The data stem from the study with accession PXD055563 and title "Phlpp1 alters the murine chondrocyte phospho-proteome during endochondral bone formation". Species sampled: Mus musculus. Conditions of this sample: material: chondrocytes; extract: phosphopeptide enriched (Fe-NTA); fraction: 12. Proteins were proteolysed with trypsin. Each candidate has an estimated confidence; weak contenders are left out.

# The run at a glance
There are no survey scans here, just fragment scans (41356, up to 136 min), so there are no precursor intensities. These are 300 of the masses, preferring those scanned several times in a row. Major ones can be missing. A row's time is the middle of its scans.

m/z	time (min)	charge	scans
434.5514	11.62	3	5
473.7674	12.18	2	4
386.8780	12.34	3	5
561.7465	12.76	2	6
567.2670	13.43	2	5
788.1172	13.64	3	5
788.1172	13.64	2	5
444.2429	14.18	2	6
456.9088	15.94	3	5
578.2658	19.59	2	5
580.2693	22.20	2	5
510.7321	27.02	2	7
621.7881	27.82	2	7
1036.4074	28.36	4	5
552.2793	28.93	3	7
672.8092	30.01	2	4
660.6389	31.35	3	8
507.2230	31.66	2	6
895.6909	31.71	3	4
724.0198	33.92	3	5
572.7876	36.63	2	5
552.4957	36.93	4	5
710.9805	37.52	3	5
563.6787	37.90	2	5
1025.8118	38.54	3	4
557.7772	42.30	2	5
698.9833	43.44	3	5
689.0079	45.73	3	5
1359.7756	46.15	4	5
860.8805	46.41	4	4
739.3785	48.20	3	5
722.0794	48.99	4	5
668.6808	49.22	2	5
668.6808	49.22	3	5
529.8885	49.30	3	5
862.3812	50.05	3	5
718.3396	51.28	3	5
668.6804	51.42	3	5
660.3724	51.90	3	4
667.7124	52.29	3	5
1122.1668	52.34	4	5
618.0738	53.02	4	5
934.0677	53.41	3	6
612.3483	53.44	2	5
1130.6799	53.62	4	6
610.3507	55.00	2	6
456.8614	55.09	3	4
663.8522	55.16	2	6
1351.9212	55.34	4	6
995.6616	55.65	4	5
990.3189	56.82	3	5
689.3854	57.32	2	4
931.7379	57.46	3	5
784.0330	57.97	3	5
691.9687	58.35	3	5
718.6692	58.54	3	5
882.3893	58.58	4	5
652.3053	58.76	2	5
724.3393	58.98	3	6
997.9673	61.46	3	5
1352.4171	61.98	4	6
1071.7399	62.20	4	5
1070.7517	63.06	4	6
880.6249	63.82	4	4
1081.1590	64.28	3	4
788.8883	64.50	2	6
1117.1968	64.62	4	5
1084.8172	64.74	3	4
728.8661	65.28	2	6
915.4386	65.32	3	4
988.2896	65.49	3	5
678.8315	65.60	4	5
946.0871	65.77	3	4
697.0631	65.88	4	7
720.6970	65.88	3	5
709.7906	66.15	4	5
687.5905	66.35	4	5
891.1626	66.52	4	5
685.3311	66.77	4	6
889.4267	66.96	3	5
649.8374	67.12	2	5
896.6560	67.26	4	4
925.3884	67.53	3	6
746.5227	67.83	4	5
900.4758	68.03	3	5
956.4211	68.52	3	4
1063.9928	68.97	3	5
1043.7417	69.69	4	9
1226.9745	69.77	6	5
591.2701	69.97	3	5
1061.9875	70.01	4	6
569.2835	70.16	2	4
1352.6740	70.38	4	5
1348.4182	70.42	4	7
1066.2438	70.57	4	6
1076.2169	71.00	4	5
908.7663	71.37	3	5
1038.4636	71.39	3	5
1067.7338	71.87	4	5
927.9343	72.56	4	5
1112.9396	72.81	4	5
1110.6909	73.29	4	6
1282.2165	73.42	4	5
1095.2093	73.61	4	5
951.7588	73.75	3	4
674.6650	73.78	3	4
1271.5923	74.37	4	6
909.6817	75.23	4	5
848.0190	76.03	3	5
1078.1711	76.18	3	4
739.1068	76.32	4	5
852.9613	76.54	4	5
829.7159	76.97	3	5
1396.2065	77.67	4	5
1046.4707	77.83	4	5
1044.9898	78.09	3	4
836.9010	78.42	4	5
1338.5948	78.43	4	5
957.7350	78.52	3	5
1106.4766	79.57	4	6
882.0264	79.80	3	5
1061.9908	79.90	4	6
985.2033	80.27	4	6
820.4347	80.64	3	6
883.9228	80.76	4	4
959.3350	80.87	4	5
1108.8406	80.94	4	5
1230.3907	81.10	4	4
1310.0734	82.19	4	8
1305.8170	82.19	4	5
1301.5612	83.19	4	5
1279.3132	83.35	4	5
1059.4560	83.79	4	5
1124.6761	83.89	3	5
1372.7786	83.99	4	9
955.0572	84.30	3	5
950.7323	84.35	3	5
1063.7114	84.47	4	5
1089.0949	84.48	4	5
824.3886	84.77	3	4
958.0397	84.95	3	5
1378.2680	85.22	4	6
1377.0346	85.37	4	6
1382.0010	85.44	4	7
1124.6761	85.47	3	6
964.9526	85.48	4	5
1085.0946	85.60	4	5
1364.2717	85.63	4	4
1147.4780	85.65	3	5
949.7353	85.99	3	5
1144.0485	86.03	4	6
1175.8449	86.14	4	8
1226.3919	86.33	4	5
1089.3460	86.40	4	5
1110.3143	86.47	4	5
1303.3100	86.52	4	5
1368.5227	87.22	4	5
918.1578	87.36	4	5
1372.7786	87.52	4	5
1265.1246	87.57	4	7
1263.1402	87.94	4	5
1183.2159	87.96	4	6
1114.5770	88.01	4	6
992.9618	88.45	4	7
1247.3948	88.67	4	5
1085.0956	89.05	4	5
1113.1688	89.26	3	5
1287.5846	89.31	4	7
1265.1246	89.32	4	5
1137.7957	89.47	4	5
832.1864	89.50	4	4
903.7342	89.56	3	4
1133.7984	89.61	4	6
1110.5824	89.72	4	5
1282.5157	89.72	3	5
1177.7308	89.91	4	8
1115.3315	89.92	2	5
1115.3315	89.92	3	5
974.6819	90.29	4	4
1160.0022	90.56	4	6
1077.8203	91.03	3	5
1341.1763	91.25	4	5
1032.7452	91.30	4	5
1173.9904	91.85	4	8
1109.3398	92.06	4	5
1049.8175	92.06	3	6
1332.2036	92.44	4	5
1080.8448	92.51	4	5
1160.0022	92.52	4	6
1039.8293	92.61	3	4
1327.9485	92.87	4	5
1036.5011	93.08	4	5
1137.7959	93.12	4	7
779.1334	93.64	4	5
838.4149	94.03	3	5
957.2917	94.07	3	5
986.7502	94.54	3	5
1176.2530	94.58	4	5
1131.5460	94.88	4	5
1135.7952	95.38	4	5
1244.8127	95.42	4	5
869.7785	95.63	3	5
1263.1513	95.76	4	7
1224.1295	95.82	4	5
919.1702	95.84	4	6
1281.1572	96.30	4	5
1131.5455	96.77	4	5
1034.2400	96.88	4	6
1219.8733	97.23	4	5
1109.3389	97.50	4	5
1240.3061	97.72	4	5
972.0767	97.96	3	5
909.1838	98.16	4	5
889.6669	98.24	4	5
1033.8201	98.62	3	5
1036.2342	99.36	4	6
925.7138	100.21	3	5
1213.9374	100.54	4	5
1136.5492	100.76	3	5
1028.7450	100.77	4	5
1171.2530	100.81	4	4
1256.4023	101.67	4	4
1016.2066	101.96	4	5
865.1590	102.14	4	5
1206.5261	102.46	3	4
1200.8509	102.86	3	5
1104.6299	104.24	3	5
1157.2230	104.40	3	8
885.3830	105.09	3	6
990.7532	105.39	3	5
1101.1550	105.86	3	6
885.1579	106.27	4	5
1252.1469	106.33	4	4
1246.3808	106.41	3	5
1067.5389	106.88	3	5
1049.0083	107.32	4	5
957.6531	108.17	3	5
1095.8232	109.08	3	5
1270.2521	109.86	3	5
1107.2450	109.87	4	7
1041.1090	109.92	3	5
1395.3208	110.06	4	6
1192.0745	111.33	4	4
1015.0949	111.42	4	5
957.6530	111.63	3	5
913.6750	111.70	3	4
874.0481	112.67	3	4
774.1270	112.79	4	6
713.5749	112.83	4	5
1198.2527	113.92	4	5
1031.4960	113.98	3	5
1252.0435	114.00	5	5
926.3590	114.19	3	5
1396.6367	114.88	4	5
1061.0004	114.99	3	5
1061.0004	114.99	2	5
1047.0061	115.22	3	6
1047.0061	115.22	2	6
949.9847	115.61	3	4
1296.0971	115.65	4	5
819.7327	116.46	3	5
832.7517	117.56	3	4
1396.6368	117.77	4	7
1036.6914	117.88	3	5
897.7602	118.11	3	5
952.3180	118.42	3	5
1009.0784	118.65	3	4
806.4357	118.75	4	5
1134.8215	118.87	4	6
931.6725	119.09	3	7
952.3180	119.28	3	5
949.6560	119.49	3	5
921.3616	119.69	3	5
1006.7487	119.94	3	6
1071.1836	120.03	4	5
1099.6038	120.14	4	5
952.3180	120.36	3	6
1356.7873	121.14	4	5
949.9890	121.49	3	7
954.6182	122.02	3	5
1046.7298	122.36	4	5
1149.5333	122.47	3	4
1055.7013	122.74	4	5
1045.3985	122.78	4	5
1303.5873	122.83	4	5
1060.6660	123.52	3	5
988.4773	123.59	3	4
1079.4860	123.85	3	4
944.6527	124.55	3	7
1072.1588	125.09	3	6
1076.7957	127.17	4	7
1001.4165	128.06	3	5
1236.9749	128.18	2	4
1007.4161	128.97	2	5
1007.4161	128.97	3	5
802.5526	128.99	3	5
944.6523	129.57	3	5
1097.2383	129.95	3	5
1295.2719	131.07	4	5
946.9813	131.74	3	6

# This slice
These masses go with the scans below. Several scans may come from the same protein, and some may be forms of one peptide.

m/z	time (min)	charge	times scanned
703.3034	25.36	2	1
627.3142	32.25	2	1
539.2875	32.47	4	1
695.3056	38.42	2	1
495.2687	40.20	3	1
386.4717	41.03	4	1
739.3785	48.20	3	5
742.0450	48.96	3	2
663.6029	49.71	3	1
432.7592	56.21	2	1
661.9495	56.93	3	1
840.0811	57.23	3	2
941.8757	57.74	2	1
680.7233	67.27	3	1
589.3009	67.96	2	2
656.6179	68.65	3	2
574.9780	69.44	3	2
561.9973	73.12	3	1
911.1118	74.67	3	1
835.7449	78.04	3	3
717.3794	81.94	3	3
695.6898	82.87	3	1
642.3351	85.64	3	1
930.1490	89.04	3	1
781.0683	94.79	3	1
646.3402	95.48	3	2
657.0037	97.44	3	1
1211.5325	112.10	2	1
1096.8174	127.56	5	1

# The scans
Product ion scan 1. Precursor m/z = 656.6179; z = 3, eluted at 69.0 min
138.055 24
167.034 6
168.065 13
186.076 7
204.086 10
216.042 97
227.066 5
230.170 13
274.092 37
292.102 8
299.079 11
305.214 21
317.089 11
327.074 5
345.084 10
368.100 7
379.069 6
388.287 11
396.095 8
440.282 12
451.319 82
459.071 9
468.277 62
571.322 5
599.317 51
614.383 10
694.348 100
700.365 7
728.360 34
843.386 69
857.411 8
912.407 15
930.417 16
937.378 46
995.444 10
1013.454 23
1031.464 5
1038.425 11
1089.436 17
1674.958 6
Assignments:
451.319 y1
694.348 y2
937.378 y3
1038.425 y4
468.277 b1
599.317 b2
728.360 b3
843.386 b4
930.417 b5
1031.464 b6
912.407 b5-H2O
1013.454 b6-H2O
440.282 a1
571.322 a2
700.365 a3
317.089 int(TY[+79.9663]-CO)
327.074 int(TY[+79.9663]-H2O)
345.084 int(TY[+79.9663])
216.042 Imm-Y(ph)
305.214 whole tag
ID: [+304.2071]-YMEDSTY[+79.9663]Y[+79.9663]K[+304.2071]
Reliability: 95%
Not ruled out: none

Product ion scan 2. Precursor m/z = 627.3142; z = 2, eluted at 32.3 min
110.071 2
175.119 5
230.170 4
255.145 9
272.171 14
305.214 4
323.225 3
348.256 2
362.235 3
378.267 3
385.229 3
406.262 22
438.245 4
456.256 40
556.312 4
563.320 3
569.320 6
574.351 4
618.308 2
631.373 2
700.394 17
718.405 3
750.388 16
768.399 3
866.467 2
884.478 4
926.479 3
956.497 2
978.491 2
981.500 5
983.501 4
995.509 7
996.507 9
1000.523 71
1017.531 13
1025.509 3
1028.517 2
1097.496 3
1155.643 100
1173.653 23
Assignments:
175.119 y1
272.171 y2
456.256 y4
406.262 b1
574.351 b3
631.373 b4
255.145 y2-NH3
438.245 y4-H2O
750.388 y8-H3PO4
700.394 b5-H3PO4
884.478 b7-H3PO4
378.267 a1
618.308 parent-H2O^2
305.214 whole tag
ID: [+304.2071]-TPAGS[+79.9663]PSPR
Reliability: 65%
Not ruled out: [+304.2071]-TPAGSPS[+79.9663]PR (prob. 30%)
The site of the modification is ambiguous.

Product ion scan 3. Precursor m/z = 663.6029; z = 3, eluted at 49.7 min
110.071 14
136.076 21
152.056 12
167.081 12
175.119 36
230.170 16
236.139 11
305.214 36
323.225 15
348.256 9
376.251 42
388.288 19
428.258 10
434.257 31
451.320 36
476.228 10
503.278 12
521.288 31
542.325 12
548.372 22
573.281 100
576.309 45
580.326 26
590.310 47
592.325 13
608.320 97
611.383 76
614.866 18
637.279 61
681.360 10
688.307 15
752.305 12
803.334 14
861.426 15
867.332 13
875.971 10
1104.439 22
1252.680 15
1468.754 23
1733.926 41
Assignments:
175.119 y1
637.279 y5
752.305 y6
867.332 y7
434.257 b1
521.288 b2
608.320 b3
476.228 y4-CH4SO
573.281 y5-CH4SO
688.307 y6-CH4SO
803.334 y7-CH4SO
503.278 b2-H2O
590.310 b3-H2O
861.426 b6-H3PO4
580.326 a3
136.076 Imm-Y
305.214 whole tag
ID: [+304.2071]-ESSPS[+79.9663]SYDDPSM[+15.9949]MR
Reliability: 35%
Not ruled out: [+304.2071]-ESSPSS[+79.9663]YDDPSM[+15.9949]MR (prob. 25%); [+304.2071]-ESSPSS[+79.9663]YDDPSMM[+15.9949]R (prob. 25%); [+304.2071]-ESSPSSY[+79.9663]DDPSM[+15.9949]MR (prob. 15%)
The site of the modification is ambiguous.

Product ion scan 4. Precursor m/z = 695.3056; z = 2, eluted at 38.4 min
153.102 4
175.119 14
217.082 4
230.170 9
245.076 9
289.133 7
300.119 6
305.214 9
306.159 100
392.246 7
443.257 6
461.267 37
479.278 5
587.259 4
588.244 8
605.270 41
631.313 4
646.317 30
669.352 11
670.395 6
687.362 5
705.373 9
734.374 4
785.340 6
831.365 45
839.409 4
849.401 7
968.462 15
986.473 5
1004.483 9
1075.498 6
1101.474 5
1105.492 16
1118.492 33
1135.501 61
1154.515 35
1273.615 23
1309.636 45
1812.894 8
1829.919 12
Assignments:
175.119 y1
306.159 y2
605.270 y5
831.365 y7
392.246 b1
785.340 b4
289.133 y2-NH3
587.259 y5-H2O
588.244 y5-NH3
461.267 b2-H3PO4
687.362 b4-H3PO4
986.473 b7-H3PO4
646.317 parent-H3PO4^2
300.119 int(PSD)
305.214 whole tag
ID: [+304.2071]-SS[+79.9663]PEPSDMR
Reliability: 99%
Not ruled out: none

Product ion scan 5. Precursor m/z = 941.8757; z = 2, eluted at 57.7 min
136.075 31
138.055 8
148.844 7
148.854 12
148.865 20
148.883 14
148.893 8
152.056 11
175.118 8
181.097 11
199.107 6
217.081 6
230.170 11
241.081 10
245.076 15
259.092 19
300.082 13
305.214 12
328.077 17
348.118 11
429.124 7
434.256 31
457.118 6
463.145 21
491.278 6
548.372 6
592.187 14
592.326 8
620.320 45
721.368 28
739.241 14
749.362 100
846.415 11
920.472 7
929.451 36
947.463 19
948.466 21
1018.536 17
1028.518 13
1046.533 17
Assignments:
434.256 b1
491.278 b2
620.320 b3
749.362 b4
846.415 b5
947.463 b6
1046.533 b7
259.092 y2-H2O
739.241 y6-H3PO4
929.451 b6-H2O
1028.518 b7-H2O
592.326 a3
721.368 a4
1018.536 a7
181.097 int(PT-H2O)
199.107 int(PT)
217.081 int(DE-CO)
245.076 int(DE)
136.075 Imm-Y
305.214 whole tag
948.466 b6 isotope
ID: [+304.2071]-EGEEPTVYS[+79.9663]DDEE
Reliability: 95%
Not ruled out: none

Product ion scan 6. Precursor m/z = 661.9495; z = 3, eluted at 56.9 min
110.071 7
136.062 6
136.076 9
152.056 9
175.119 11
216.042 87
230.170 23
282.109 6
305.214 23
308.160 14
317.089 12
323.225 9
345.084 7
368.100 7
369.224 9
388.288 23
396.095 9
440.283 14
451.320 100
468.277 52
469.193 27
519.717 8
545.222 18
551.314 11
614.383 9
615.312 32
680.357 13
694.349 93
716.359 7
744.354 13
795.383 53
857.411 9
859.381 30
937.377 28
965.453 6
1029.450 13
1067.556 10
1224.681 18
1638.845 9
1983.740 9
Relative to scan 1, this peptide measures about 15.99 Da heavier. Shared peaks include that scan's b1, y1, y2 and y3. Shifted by that mass: scan 1's b2 to 615.312, b3 to 744.354, b4 to 859.381.
Assignments:
451.320 y1
694.349 y2
937.377 y3
469.193 y3^2
519.717 y4^2
468.277 b1
615.312 b2
744.354 b3
859.381 b4
551.314 b2-CH4SO
680.357 b3-CH4SO
795.383 b4-CH4SO
1029.450 b6-H2O
440.283 a1
716.359 a3
317.089 int(TY[+79.9663]-CO)
345.084 int(TY[+79.9663])
136.076 Imm-Y
216.042 Imm-Y(ph)
305.214 whole tag
ID: [+304.2071]-YM[+15.9949]EDSTY[+79.9663]Y[+79.9663]K[+304.2071]
Reliability: 80%
Not ruled out: [+304.2071]-YM[+15.9949]EDS[+79.9663]TYY[+79.9663]K[+304.2071] (prob. 10%); [+304.2071]-YM[+15.9949]EDST[+79.9663]YY[+79.9663]K[+304.2071] (prob. 5%)
The site of the modification is ambiguous.

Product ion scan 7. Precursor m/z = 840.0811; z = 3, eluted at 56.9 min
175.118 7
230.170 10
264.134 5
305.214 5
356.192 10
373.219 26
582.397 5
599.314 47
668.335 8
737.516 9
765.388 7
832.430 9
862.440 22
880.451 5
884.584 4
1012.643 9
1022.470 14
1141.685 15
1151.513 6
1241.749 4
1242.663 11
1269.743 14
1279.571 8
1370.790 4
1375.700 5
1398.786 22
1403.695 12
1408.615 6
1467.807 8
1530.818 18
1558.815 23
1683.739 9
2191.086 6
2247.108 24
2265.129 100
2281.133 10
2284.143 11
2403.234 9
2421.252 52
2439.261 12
Assignments:
175.118 y1
373.219 y3
599.314 y5
737.516 b1
884.584 b2
1012.643 b3
1141.685 b4
1269.743 b5
1398.786 b6
1558.815 b7
356.192 y3-NH3
668.335 y6-H3PO4
765.388 y7-H3PO4
862.440 y8-H3PO4
1022.470 y9-H3PO4
1151.513 y10-H3PO4
1279.571 y11-H3PO4
1408.615 y12-H3PO4
1683.739 y14-H3PO4
1241.749 a5
1370.790 a6
1530.818 a7
305.214 whole tag
ID: [+304.2071]-K[+304.2071]FQEQEC[+57.0215]PPS[+79.9663]PEPTR
Reliability: 99%
Not ruled out: none

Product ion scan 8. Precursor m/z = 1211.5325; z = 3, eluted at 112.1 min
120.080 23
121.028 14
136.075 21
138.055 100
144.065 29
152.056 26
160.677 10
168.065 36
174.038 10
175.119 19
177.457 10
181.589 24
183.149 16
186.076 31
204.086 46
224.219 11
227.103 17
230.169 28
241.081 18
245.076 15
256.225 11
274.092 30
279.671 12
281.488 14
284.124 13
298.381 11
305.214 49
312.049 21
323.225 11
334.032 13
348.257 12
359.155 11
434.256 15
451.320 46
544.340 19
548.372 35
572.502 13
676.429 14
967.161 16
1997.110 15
Assignments: -
ID: unknown

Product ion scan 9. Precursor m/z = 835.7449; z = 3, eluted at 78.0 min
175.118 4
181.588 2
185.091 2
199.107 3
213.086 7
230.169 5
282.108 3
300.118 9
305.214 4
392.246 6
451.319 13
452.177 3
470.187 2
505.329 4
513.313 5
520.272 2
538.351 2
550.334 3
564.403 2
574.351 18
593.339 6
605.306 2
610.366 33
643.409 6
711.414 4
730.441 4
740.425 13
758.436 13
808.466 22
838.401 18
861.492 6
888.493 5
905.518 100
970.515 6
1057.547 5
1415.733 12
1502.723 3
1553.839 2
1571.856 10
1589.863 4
Assignments:
175.118 y1
513.313 y4
610.366 y5
711.414 y6
808.466 y7
905.518 y8
392.246 b1
505.329 b2
593.339 y5-NH3
888.493 y8-NH3
574.351 b3-H3PO4
758.436 b5-H3PO4
838.401 b5-H2O
970.515 b7-H3PO4
1057.547 b8-H3PO4
1502.723 b13-H3PO4
185.091 int(PS)
199.107 int(PT)
213.086 int(PD)
282.108 int(SPD-H2O)
300.118 int(SPD)
305.214 whole tag
ID: [+304.2071]-SLS[+79.9663]PSPDSSTAADPPTPPQLR
Reliability: 95%
Not ruled out: none

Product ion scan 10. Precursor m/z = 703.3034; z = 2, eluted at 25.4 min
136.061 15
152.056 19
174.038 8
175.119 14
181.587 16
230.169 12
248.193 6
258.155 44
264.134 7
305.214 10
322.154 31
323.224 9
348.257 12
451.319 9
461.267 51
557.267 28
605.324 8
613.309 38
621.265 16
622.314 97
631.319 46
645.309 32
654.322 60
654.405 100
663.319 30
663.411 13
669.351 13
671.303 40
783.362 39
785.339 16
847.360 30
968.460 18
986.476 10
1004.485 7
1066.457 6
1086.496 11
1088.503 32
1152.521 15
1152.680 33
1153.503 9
Compared with scan 4, this peptide measures about 16.00 Da heavier. The peaks in common include scan 4's b4 and y1. Shifted by that mass: that scan's y2 to 322.154, y5 to 621.265, y7 to 847.360.
Assignments:
175.119 y1
322.154 y2
621.265 y5
847.360 y7
785.339 b4
258.155 y2-CH4SO
557.267 y5-CH4SO
783.362 y7-CH4SO
461.267 b2-H3PO4
986.476 b7-H3PO4
671.303 parent-CH4SO^2
305.214 whole tag
ID: [+304.2071]-SS[+79.9663]PEPSDM[+15.9949]R
Reliability: 85%
Not ruled out: [+304.2071]-S[+79.9663]SPEPSDM[+15.9949]R (prob. 15%)
The site of the modification is ambiguous.

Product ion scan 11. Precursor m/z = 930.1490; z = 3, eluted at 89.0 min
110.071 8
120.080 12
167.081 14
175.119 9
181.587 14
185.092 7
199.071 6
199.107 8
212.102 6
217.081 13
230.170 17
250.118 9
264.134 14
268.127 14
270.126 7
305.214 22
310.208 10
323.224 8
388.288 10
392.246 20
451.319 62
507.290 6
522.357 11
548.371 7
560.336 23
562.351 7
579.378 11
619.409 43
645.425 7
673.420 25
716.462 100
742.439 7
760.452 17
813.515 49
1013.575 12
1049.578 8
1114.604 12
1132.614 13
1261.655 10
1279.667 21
Assignments:
451.319 y1
522.357 y2
619.409 y3
310.208 y3^2
716.462 y4
813.515 y5
392.246 b1
560.336 b3
673.420 b4
760.452 b5
1049.578 b8
1279.667 b10
1013.575 y7-H3PO4
507.290 y7-H3PO4^2
742.439 b5-H2O
1132.614 b9-H2O
1261.655 b10-H2O
645.425 a4
199.107 int(PT)
305.214 whole tag
ID: [+304.2071]-SPALSSTTTEPTSLMS[+79.9663]PPPAK[+304.2071]
Reliability: 98%
Not ruled out: none

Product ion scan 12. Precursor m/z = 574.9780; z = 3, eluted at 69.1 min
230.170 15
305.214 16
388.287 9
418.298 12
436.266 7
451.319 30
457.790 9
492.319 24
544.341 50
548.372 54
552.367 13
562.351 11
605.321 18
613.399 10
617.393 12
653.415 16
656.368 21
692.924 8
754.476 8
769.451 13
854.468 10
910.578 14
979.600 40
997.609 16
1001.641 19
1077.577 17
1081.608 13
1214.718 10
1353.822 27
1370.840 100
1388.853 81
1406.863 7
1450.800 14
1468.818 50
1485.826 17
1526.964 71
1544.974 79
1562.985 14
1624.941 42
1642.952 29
Assignments:
451.319 y1
548.372 y2
1081.608 y6
418.298 b1
617.393 y3-H3PO4
492.319 y6-H3PO4^2
544.341 b3-H3PO4
754.476 b5-H3PO4
910.578 b6-H3PO4
1077.577 b7-H3PO4
305.214 whole tag
ID: [+304.2071]-LGS[+79.9663]PIRS[+79.9663]PK[+304.2071]
Reliability: 99%
Not ruled out: none

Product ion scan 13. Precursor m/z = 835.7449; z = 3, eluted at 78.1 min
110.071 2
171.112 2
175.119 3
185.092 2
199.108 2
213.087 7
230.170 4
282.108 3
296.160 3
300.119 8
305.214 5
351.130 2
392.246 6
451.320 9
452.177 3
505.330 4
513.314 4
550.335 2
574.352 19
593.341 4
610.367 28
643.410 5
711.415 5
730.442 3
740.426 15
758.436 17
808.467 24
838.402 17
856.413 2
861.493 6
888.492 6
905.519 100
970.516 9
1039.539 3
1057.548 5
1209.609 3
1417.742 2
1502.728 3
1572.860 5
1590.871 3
The same precursor as scan 9 and at about the same time. Shared peaks include that scan's b1, b2, y1, y4, y5, y6, y7 and y8.
Assignments:
175.119 y1
513.314 y4
610.367 y5
711.415 y6
808.467 y7
905.519 y8
392.246 b1
505.330 b2
856.413 b5
593.341 y5-NH3
888.492 y8-NH3
574.352 b3-H3PO4
758.436 b5-H3PO4
838.402 b5-H2O
970.516 b7-H3PO4
1057.548 b8-H3PO4
1502.728 b13-H3PO4
171.112 int(PT-CO)
185.092 int(PS)
199.108 int(PT)
213.087 int(PD)
282.108 int(SPD-H2O)
296.160 int(PPT)
300.119 int(SPD)
305.214 whole tag
ID: [+304.2071]-SLS[+79.9663]PSPDSSTAADPPTPPQLR
Reliability: 98%
Not ruled out: none

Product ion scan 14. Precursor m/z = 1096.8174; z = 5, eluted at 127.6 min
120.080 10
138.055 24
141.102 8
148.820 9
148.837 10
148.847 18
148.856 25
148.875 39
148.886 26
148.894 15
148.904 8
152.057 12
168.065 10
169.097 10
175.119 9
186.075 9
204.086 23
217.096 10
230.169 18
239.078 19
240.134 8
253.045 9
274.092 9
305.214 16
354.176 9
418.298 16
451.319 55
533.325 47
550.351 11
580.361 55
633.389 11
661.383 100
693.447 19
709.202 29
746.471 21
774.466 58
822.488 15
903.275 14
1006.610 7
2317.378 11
Assignments: -
ID: no reliable match

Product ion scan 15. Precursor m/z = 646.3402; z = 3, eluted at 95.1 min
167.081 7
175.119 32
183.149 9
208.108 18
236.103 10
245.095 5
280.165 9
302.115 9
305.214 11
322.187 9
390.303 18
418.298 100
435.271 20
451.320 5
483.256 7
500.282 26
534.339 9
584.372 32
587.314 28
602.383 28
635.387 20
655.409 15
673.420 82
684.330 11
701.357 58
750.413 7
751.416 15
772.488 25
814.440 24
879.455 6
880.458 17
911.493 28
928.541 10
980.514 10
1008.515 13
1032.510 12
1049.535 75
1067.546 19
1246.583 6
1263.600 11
Assignments:
175.119 y1
500.282 y4
587.314 y5
701.357 y6
814.440 y7
911.493 y8
418.298 b1
602.383 b3
673.420 b4
772.488 b5
483.256 y4-NH3
684.330 y6-NH3
980.514 y9-H3PO4
1067.546 y10-H3PO4
1246.583 y11-H2O
584.372 b3-H2O
655.409 b4-H2O
928.541 b7-H3PO4
1008.515 b7-H2O
390.303 a1
305.214 whole tag
ID: [+304.2071]-IPSAVSS[+79.9663]PLNSPLDR
Reliability: 85%
Not ruled out: [+304.2071]-IPSAVS[+79.9663]SPLNSPLDR (prob. 10%)
The site of the modification is ambiguous.

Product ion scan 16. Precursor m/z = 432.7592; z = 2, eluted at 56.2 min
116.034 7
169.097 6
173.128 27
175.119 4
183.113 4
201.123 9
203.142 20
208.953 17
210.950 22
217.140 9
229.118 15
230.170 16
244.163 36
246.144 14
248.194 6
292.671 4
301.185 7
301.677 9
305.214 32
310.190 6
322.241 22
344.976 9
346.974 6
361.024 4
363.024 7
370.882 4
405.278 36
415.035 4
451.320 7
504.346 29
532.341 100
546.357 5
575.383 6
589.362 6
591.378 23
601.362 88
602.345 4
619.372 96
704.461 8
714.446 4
Assignments: -
ID: no reliable match

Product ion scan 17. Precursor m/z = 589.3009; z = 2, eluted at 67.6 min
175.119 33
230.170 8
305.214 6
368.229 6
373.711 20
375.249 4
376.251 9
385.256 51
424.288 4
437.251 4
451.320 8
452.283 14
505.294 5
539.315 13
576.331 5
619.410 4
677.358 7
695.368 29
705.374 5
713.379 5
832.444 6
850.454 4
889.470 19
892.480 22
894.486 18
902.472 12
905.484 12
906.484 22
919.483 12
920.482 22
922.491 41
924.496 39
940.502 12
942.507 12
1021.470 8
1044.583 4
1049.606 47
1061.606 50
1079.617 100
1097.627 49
Assignments:
175.119 y1
385.256 y3
452.283 b1
539.315 b2
368.229 y3-NH3
695.368 b4-H3PO4
424.288 a1
305.214 whole tag
ID: [+304.2071]-FSSS[+79.9663]PLR
Reliability: 85%
Not ruled out: [+304.2071]-FSS[+79.9663]SPLR (prob. 10%)
The site of the modification is ambiguous.

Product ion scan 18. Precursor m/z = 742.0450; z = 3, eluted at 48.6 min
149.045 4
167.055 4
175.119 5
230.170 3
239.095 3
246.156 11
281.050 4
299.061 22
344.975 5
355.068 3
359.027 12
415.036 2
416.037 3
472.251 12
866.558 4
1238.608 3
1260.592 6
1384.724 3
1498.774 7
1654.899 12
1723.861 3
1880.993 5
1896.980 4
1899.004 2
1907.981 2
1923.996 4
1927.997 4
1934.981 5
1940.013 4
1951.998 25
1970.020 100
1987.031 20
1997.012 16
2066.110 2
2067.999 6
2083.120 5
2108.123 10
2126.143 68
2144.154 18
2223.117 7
Assignments:
175.119 y1
246.156 y2
472.251 y4
866.558 b2
ID: [+304.2071]-EK[+304.2071]EEGETPEDPEAR
Reliability: 70%
Not ruled out: none

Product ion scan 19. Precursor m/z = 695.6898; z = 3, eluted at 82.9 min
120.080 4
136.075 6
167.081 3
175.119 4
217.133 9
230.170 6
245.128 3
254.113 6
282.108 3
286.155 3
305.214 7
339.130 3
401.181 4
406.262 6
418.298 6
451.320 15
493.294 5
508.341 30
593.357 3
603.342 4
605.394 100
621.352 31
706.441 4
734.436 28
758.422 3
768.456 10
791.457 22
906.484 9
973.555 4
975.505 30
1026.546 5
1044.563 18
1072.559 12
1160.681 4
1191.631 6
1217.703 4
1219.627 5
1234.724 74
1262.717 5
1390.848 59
Assignments:
451.320 y1
508.341 y2
605.394 y3
768.456 y4
406.262 b1
493.294 b2
621.352 b3
734.436 b4
791.457 b5
906.484 b6
603.342 b3-H2O
975.505 b7-H3PO4
1072.559 b8-H3PO4
1219.627 b9-H3PO4
593.357 a3
706.441 a4
217.133 int(PF-CO)
245.128 int(PF)
120.080 Imm-F
136.075 Imm-Y
305.214 whole tag
ID: [+304.2071]-TSQLGDS[+79.9663]PFYPGK[+304.2071]
Reliability: 99%
Not ruled out: none

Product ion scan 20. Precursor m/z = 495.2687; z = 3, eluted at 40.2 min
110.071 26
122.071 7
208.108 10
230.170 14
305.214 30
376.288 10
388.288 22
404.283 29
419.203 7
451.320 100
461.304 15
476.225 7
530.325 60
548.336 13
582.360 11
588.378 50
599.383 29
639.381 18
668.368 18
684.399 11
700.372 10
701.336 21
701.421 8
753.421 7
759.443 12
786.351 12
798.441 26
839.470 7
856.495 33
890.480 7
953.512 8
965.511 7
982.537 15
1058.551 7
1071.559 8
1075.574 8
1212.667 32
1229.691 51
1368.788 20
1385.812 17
Assignments:
451.320 y1
588.378 y2
759.443 y4
856.495 y5
404.283 b1
461.304 b2
839.470 y5-NH3
982.537 y7-H3PO4
530.325 b3-H3PO4
684.399 b5-H3PO4
798.441 b6-H3PO4
376.288 a1
110.071 Imm-H
305.214 whole tag
ID: [+304.2071]-VGS[+79.9663]PGNHK[+304.2071]
Reliability: 99%
Not ruled out: none

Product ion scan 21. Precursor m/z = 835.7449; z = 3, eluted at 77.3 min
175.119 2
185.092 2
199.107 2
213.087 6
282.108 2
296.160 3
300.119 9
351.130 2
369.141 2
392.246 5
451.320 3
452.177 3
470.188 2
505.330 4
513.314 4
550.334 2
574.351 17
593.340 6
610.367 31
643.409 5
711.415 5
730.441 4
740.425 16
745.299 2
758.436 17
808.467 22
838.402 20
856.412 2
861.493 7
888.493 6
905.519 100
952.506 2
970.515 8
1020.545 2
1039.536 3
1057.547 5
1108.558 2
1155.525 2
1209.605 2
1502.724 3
Same precursor as scan 9. Recurring here: that scan's b1, b2, y1, y4, y5, y6, y7 and y8.
Assignments:
175.119 y1
513.314 y4
610.367 y5
711.415 y6
808.467 y7
905.519 y8
1020.545 y9
392.246 b1
505.330 b2
856.412 b5
1155.525 b8
593.340 y5-NH3
888.493 y8-NH3
574.351 b3-H3PO4
758.436 b5-H3PO4
838.402 b5-H2O
970.515 b7-H3PO4
1057.547 b8-H3PO4
1502.724 b13-H3PO4
185.092 int(PS)
199.107 int(PT)
213.087 int(PD)
282.108 int(SPD-H2O)
296.160 int(PPT)
300.119 int(SPD)
ID: [+304.2071]-SLS[+79.9663]PSPDSSTAADPPTPPQLR
Reliability: 98%
Not ruled out: none

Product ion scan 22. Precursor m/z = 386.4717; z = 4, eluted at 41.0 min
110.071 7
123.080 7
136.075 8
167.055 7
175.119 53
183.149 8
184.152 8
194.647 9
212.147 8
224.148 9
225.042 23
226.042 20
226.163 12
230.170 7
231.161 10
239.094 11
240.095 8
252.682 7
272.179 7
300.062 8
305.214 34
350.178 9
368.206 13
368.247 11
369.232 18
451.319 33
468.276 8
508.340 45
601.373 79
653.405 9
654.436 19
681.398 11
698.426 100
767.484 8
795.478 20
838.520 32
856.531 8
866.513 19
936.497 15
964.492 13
Assignments:
451.319 y1
226.163 y1^2
508.340 y2
231.161 b1^2
350.178 b3^2
964.492 b6
601.373 b3-H3PO4
698.426 b4-H3PO4
795.478 b5-H3PO4
866.513 b6-H3PO4
936.497 a6
305.214 whole tag
ID: [+304.2071]-RAS[+79.9663]PPAAGK[+304.2071]
Reliability: 99%
Not ruled out: none

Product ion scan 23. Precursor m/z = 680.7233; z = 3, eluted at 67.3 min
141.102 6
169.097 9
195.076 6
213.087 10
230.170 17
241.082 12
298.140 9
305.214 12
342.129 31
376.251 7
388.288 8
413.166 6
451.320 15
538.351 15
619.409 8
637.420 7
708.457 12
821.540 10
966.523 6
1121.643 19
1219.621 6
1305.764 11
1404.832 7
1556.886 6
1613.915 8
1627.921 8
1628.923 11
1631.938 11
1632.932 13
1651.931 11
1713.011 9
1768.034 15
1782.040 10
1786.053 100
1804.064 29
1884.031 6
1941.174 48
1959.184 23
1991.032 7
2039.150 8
Assignments:
451.320 y1
538.351 y2
637.420 y3
708.457 y4
821.540 y5
376.251 b1
1219.621 b5
619.409 y3-H2O
1121.643 b5-H3PO4
1305.764 b7-H3PO4
1404.832 b8-H3PO4
305.214 whole tag
ID: [+304.2071]-AS[+79.9663]EK[+304.2071]DIAVSK[+304.2071]
Reliability: 99%
Not ruled out: none

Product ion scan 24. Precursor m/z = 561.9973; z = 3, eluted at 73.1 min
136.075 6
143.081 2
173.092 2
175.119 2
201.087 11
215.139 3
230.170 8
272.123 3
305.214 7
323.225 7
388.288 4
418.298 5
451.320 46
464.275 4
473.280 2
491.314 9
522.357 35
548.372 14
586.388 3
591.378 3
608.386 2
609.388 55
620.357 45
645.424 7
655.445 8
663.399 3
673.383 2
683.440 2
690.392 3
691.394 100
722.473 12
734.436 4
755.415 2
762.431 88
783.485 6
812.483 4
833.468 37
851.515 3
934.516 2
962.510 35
Assignments:
451.320 y1
522.357 y2
609.388 y3
722.473 y4
851.515 y5
491.314 b2
620.357 b3
691.394 b4
762.431 b5
833.468 b6
962.510 b7
591.378 y3-H2O
673.383 b4-H2O
663.399 a4
734.436 a5
934.516 a7
143.081 int(AA)
173.092 int(EA-CO)
201.087 int(EA)
272.123 int(EAA)
305.214 whole tag
ID: [+304.2071]-SVEAAAELSAK[+304.2071]
Reliability: 99%
Not ruled out: none

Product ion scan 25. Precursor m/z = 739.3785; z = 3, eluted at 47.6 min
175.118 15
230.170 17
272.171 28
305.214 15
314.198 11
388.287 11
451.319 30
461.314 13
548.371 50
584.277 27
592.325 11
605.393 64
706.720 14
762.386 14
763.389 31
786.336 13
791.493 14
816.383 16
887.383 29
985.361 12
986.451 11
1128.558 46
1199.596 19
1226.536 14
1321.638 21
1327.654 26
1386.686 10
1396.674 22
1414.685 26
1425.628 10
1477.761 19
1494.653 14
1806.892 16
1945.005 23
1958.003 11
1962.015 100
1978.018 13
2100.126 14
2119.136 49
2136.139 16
Assignments:
451.319 y1
548.371 y2
605.393 y3
791.493 y5
461.314 b1
1226.536 b7
1425.628 b9
314.198 b3-H3PO4^2
1128.558 b7-H3PO4
1199.596 b8-H3PO4
1327.654 b9-H3PO4
1414.685 b10-H3PO4
1494.653 b10-H2O
706.720 parent-H3PO4^3
305.214 whole tag
ID: [+304.2071]-RPS[+79.9663]QEEDAQSVGPK[+304.2071]
Reliability: 99%
Not ruled out: none

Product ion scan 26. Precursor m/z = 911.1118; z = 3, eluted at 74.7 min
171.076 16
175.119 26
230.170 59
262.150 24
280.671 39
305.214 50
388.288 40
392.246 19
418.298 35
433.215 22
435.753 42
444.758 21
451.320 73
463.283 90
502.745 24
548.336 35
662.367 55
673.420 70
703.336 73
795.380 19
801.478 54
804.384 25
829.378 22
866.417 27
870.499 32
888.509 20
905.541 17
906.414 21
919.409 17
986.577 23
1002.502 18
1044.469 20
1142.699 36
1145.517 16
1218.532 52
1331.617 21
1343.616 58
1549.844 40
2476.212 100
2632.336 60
Assignments:
175.119 y1
262.150 y2
703.336 y7
392.246 b1
463.283 b2
673.420 b4
801.478 b5
888.509 b6
829.378 y9-H3PO4
1044.469 y11-H3PO4
1145.517 y12-H3PO4
1343.616 y14-H3PO4
870.499 b6-H2O
305.214 whole tag
ID: [+304.2071]-SAPLQSLTTSPTTSQGS[+79.9663]PGTGESR
Reliability: 98%
Not ruled out: none

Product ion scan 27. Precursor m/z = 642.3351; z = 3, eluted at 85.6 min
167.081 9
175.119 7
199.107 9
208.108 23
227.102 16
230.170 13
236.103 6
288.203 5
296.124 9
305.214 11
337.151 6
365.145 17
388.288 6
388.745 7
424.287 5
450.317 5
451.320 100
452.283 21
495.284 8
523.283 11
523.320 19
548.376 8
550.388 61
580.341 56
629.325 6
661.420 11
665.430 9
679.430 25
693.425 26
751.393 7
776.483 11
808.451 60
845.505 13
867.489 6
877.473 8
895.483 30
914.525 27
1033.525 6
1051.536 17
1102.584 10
Assignments:
451.320 y1
550.388 y2
679.430 y3
776.483 y4
388.745 y4^2
452.283 b1
523.320 b2
580.341 b3
693.425 b4
808.451 b5
895.483 b6
661.420 y3-H2O
845.505 y5-H3PO4
877.473 b6-H2O
1051.536 b8-H3PO4
424.287 a1
665.430 a4
867.489 a6
199.107 int(PE-CO)
227.102 int(PE)
305.214 whole tag
ID: [+304.2071]-FAGIDSSS[+79.9663]PEVK[+304.2071]
Reliability: 90%
Not ruled out: [+304.2071]-FAGIDSS[+79.9663]SPEVK[+304.2071] (prob. 5%)
The site of the modification is ambiguous.

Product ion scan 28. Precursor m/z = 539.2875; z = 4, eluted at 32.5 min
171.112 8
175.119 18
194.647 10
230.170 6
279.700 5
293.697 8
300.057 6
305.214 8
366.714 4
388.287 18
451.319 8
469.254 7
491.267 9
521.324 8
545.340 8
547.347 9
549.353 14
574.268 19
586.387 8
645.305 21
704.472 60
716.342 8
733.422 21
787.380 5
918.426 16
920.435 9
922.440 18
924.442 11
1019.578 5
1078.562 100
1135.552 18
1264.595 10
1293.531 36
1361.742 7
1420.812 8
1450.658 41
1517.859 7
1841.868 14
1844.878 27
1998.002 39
Assignments:
175.119 y1
704.472 y3
1019.578 y6
1135.552 b7
1264.595 b8
1450.658 b10
545.340 b2-NH3
305.214 whole tag
ID: [+304.2071]-RTAEEEDEADPK[+304.2071]R
Reliability: 90%
Not ruled out: none

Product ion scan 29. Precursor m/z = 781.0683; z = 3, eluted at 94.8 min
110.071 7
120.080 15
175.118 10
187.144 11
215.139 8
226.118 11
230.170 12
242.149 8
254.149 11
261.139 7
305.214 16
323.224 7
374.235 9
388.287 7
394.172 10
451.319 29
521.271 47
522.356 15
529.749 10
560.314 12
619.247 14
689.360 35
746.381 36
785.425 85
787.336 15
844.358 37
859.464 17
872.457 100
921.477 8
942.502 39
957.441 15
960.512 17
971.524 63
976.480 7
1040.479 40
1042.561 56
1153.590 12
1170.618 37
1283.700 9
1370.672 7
Assignments:
175.118 y1
560.314 y5
785.425 y7
872.457 y8
971.524 y9
1042.561 y10
1170.618 y11
1283.700 y12
619.247 b2
787.336 b4
844.358 b5
957.441 b6
1370.672 b10
1153.590 y11-NH3
521.271 b2-H3PO4
689.360 b4-H3PO4
746.381 b5-H3PO4
859.464 b6-H3PO4
960.512 b7-H3PO4
1040.479 b7-H2O
187.144 int(LT-CO)
215.139 int(LT)
226.118 int(PQ)
242.149 int(LQ)
305.214 whole tag
ID: [+304.2071]-S[+79.9663]M[+15.9949]PAGLTLQAVSPQSLQGR
Reliability: 99%
Not ruled out: none

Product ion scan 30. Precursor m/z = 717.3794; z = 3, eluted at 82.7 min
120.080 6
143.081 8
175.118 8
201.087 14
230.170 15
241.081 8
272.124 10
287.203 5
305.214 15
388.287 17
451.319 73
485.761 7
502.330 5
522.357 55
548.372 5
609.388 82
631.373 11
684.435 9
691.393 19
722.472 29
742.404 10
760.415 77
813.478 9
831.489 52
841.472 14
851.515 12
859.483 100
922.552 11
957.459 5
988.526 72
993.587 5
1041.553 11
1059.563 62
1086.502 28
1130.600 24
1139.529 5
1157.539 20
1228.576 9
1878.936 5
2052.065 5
Against scan 24, this peptide measures about 466.15 Da heavier. Recurring here: that scan's y1, y2, y3, y4 and y5. Moved by the same mass: scan 24's b2 to 957.459 (b5 here), b3 to 1086.502 (b6 here), b4 to 1157.539 (b7 here), b5 to 1228.576 (b8 here).
Assignments:
451.319 y1
522.357 y2
609.388 y3
722.472 y4
851.515 y5
922.552 y6
993.587 y7
691.393 b3
957.459 b5
1086.502 b6
1157.539 b7
1228.576 b8
241.081 b2-H2O
760.415 b4-H3PO4
859.483 b5-H3PO4
988.526 b6-H3PO4
1059.563 b7-H3PO4
1139.529 b7-H2O
1130.600 b8-H3PO4
143.081 int(AA)
201.087 int(EA)
272.124 int(EAA)
305.214 whole tag
ID: [+42.0106]-SEK[+304.2071]S[+79.9663]VEAAAELSAK[+304.2071]
Reliability: 90%
Not ruled out: [+42.0106]-S[+79.9663]EK[+304.2071]SVEAAAELSAK[+304.2071] (prob. 5%)
The site of the modification is ambiguous.

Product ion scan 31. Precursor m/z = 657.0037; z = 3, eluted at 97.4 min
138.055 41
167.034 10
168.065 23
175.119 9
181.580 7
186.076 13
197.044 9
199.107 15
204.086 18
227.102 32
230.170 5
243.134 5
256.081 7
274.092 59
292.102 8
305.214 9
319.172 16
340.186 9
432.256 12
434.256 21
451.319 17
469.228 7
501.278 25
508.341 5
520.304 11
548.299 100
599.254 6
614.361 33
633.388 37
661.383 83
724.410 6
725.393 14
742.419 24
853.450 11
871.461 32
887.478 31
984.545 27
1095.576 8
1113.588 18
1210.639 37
Assignments:
175.119 y1
319.172 y3
432.256 y4
599.254 y5
434.256 b1
548.299 b2
661.383 b3
887.478 b5
501.278 y5-H3PO4
614.361 y6-H3PO4
742.419 y7-H3PO4
871.461 y8-H3PO4
984.545 y9-H3PO4
1113.588 y10-H3PO4
1210.639 y11-H3PO4
520.304 a2
633.388 a3
199.107 int(PE-CO)
227.102 int(PE)
243.134 int(EL)
340.186 int(IPE)
469.228 int(PELE)
305.214 whole tag
ID: [+304.2071]-ENIPELEQLS[+79.9663]IGSR
Reliability: 99%
Not ruled out: none

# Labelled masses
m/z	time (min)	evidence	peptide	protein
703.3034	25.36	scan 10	[+304.2071]-SS[+79.9663]PEPSDM[+15.9949]R (site uncertain)	Prune2
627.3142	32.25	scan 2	[+304.2071]-TPAGS[+79.9663]PSPR (site uncertain)	Usp36
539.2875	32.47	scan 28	[+304.2071]-RTAEEEDEADPK[+304.2071]R	Ptms
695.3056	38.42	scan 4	[+304.2071]-SS[+79.9663]PEPSDMR	Prune2
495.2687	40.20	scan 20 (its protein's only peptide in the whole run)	[+304.2071]-VGS[+79.9663]PGNHK[+304.2071]	Fgd6 (rests on one peptide)
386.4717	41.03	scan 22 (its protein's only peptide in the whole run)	[+304.2071]-RAS[+79.9663]PPAAGK[+304.2071]	Larp4b (rests on one peptide)
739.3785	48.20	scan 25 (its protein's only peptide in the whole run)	[+304.2071]-RPS[+79.9663]QEEDAQSVGPK[+304.2071]	Cry1 (rests on one peptide)
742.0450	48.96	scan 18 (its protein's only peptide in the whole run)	[+304.2071]-EK[+304.2071]EEGETPEDPEAR (uncertain)	Adra2b, if the peptide is right (rests on one peptide)
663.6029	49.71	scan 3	[+304.2071]-ESSPS[+79.9663]SYDDPSM[+15.9949]MR (site uncertain)	Prune2
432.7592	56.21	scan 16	unassigned	-
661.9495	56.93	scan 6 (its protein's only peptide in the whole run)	[+304.2071]-YM[+15.9949]EDSTY[+79.9663]Y[+79.9663]K[+304.2071] (site uncertain)	Ptk2 (rests on one peptide)
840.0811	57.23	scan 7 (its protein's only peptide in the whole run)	[+304.2071]-K[+304.2071]FQEQEC[+57.0215]PPS[+79.9663]PEPTR	Rras2 (rests on one peptide)
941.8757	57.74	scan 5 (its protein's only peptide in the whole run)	[+304.2071]-EGEEPTVYS[+79.9663]DDEE	Pgrmc1 (rests on one peptide)
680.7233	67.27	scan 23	[+304.2071]-AS[+79.9663]EK[+304.2071]DIAVSK[+304.2071]	Nup153
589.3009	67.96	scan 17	[+304.2071]-FSSS[+79.9663]PLR (site uncertain)	Rb1
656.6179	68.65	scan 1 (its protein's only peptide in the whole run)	[+304.2071]-YMEDSTY[+79.9663]Y[+79.9663]K[+304.2071]	Ptk2 (rests on one peptide)
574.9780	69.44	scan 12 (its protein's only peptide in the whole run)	[+304.2071]-LGS[+79.9663]PIRS[+79.9663]PK[+304.2071]	Taf3 (rests on one peptide)
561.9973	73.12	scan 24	[+304.2071]-SVEAAAELSAK[+304.2071]	Ptms
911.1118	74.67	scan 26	[+304.2071]-SAPLQSLTTSPTTSQGS[+79.9663]PGTGESR	Usp36
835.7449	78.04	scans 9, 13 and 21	[+304.2071]-SLS[+79.9663]PSPDSSTAADPPTPPQLR	Plekha5
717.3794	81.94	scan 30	[+42.0106]-SEK[+304.2071]S[+79.9663]VEAAAELSAK[+304.2071] (site uncertain)	Ptms
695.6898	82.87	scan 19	[+304.2071]-TSQLGDS[+79.9663]PFYPGK[+304.2071]	Nup153
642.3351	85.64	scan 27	[+304.2071]-FAGIDSSS[+79.9663]PEVK[+304.2071] (site uncertain)	Pcbp1
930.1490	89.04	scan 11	[+304.2071]-SPALSSTTTEPTSLMS[+79.9663]PPPAK[+304.2071]	Usp36
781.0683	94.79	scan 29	[+304.2071]-S[+79.9663]M[+15.9949]PAGLTLQAVSPQSLQGR	Plekha5
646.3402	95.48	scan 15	[+304.2071]-IPSAVSS[+79.9663]PLNSPLDR (site uncertain)	Nup153
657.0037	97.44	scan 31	[+304.2071]-ENIPELEQLS[+79.9663]IGSR	Prune2
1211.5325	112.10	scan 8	unassigned	-
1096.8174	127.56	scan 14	unassigned	-

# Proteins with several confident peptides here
- Scans 2, 11 and 26: 3 peptides of Ubiquitin carboxyl-terminal hydrolase 36 (Usp36, B1AQJ2). These scans cover residues 508-516, 538-561 and 663-683 of its 1098 residues.
- Scans 3, 4, 10 and 31: 3 peptides of Protein prune homolog 2 (Prune2, Q52KR3). These scans cover residues 1070-1083, 2170-2178 and 2551-2564 of its 3084 residues.
- Scans 9, 13, 21 and 29: 2 peptides of Pleckstrin homology domain containing, family A member 5 (Plekha5, E9Q6H8). These scans cover residues 602-620 and 1241-1261 of its 1269 residues.
- Scans 15, 19 and 23: 3 peptides of Nuclear pore complex protein Nup153 (Nup153, E9Q3G8). These scans cover residues 192-201, 252-264 and 329-343 of its 1462 residues.
- Scans 24, 28 and 30: 3 peptides of Ptms protein (Ptms, Q66JR8). These scans cover residues 111-124 and 190-202 of its 211 residues.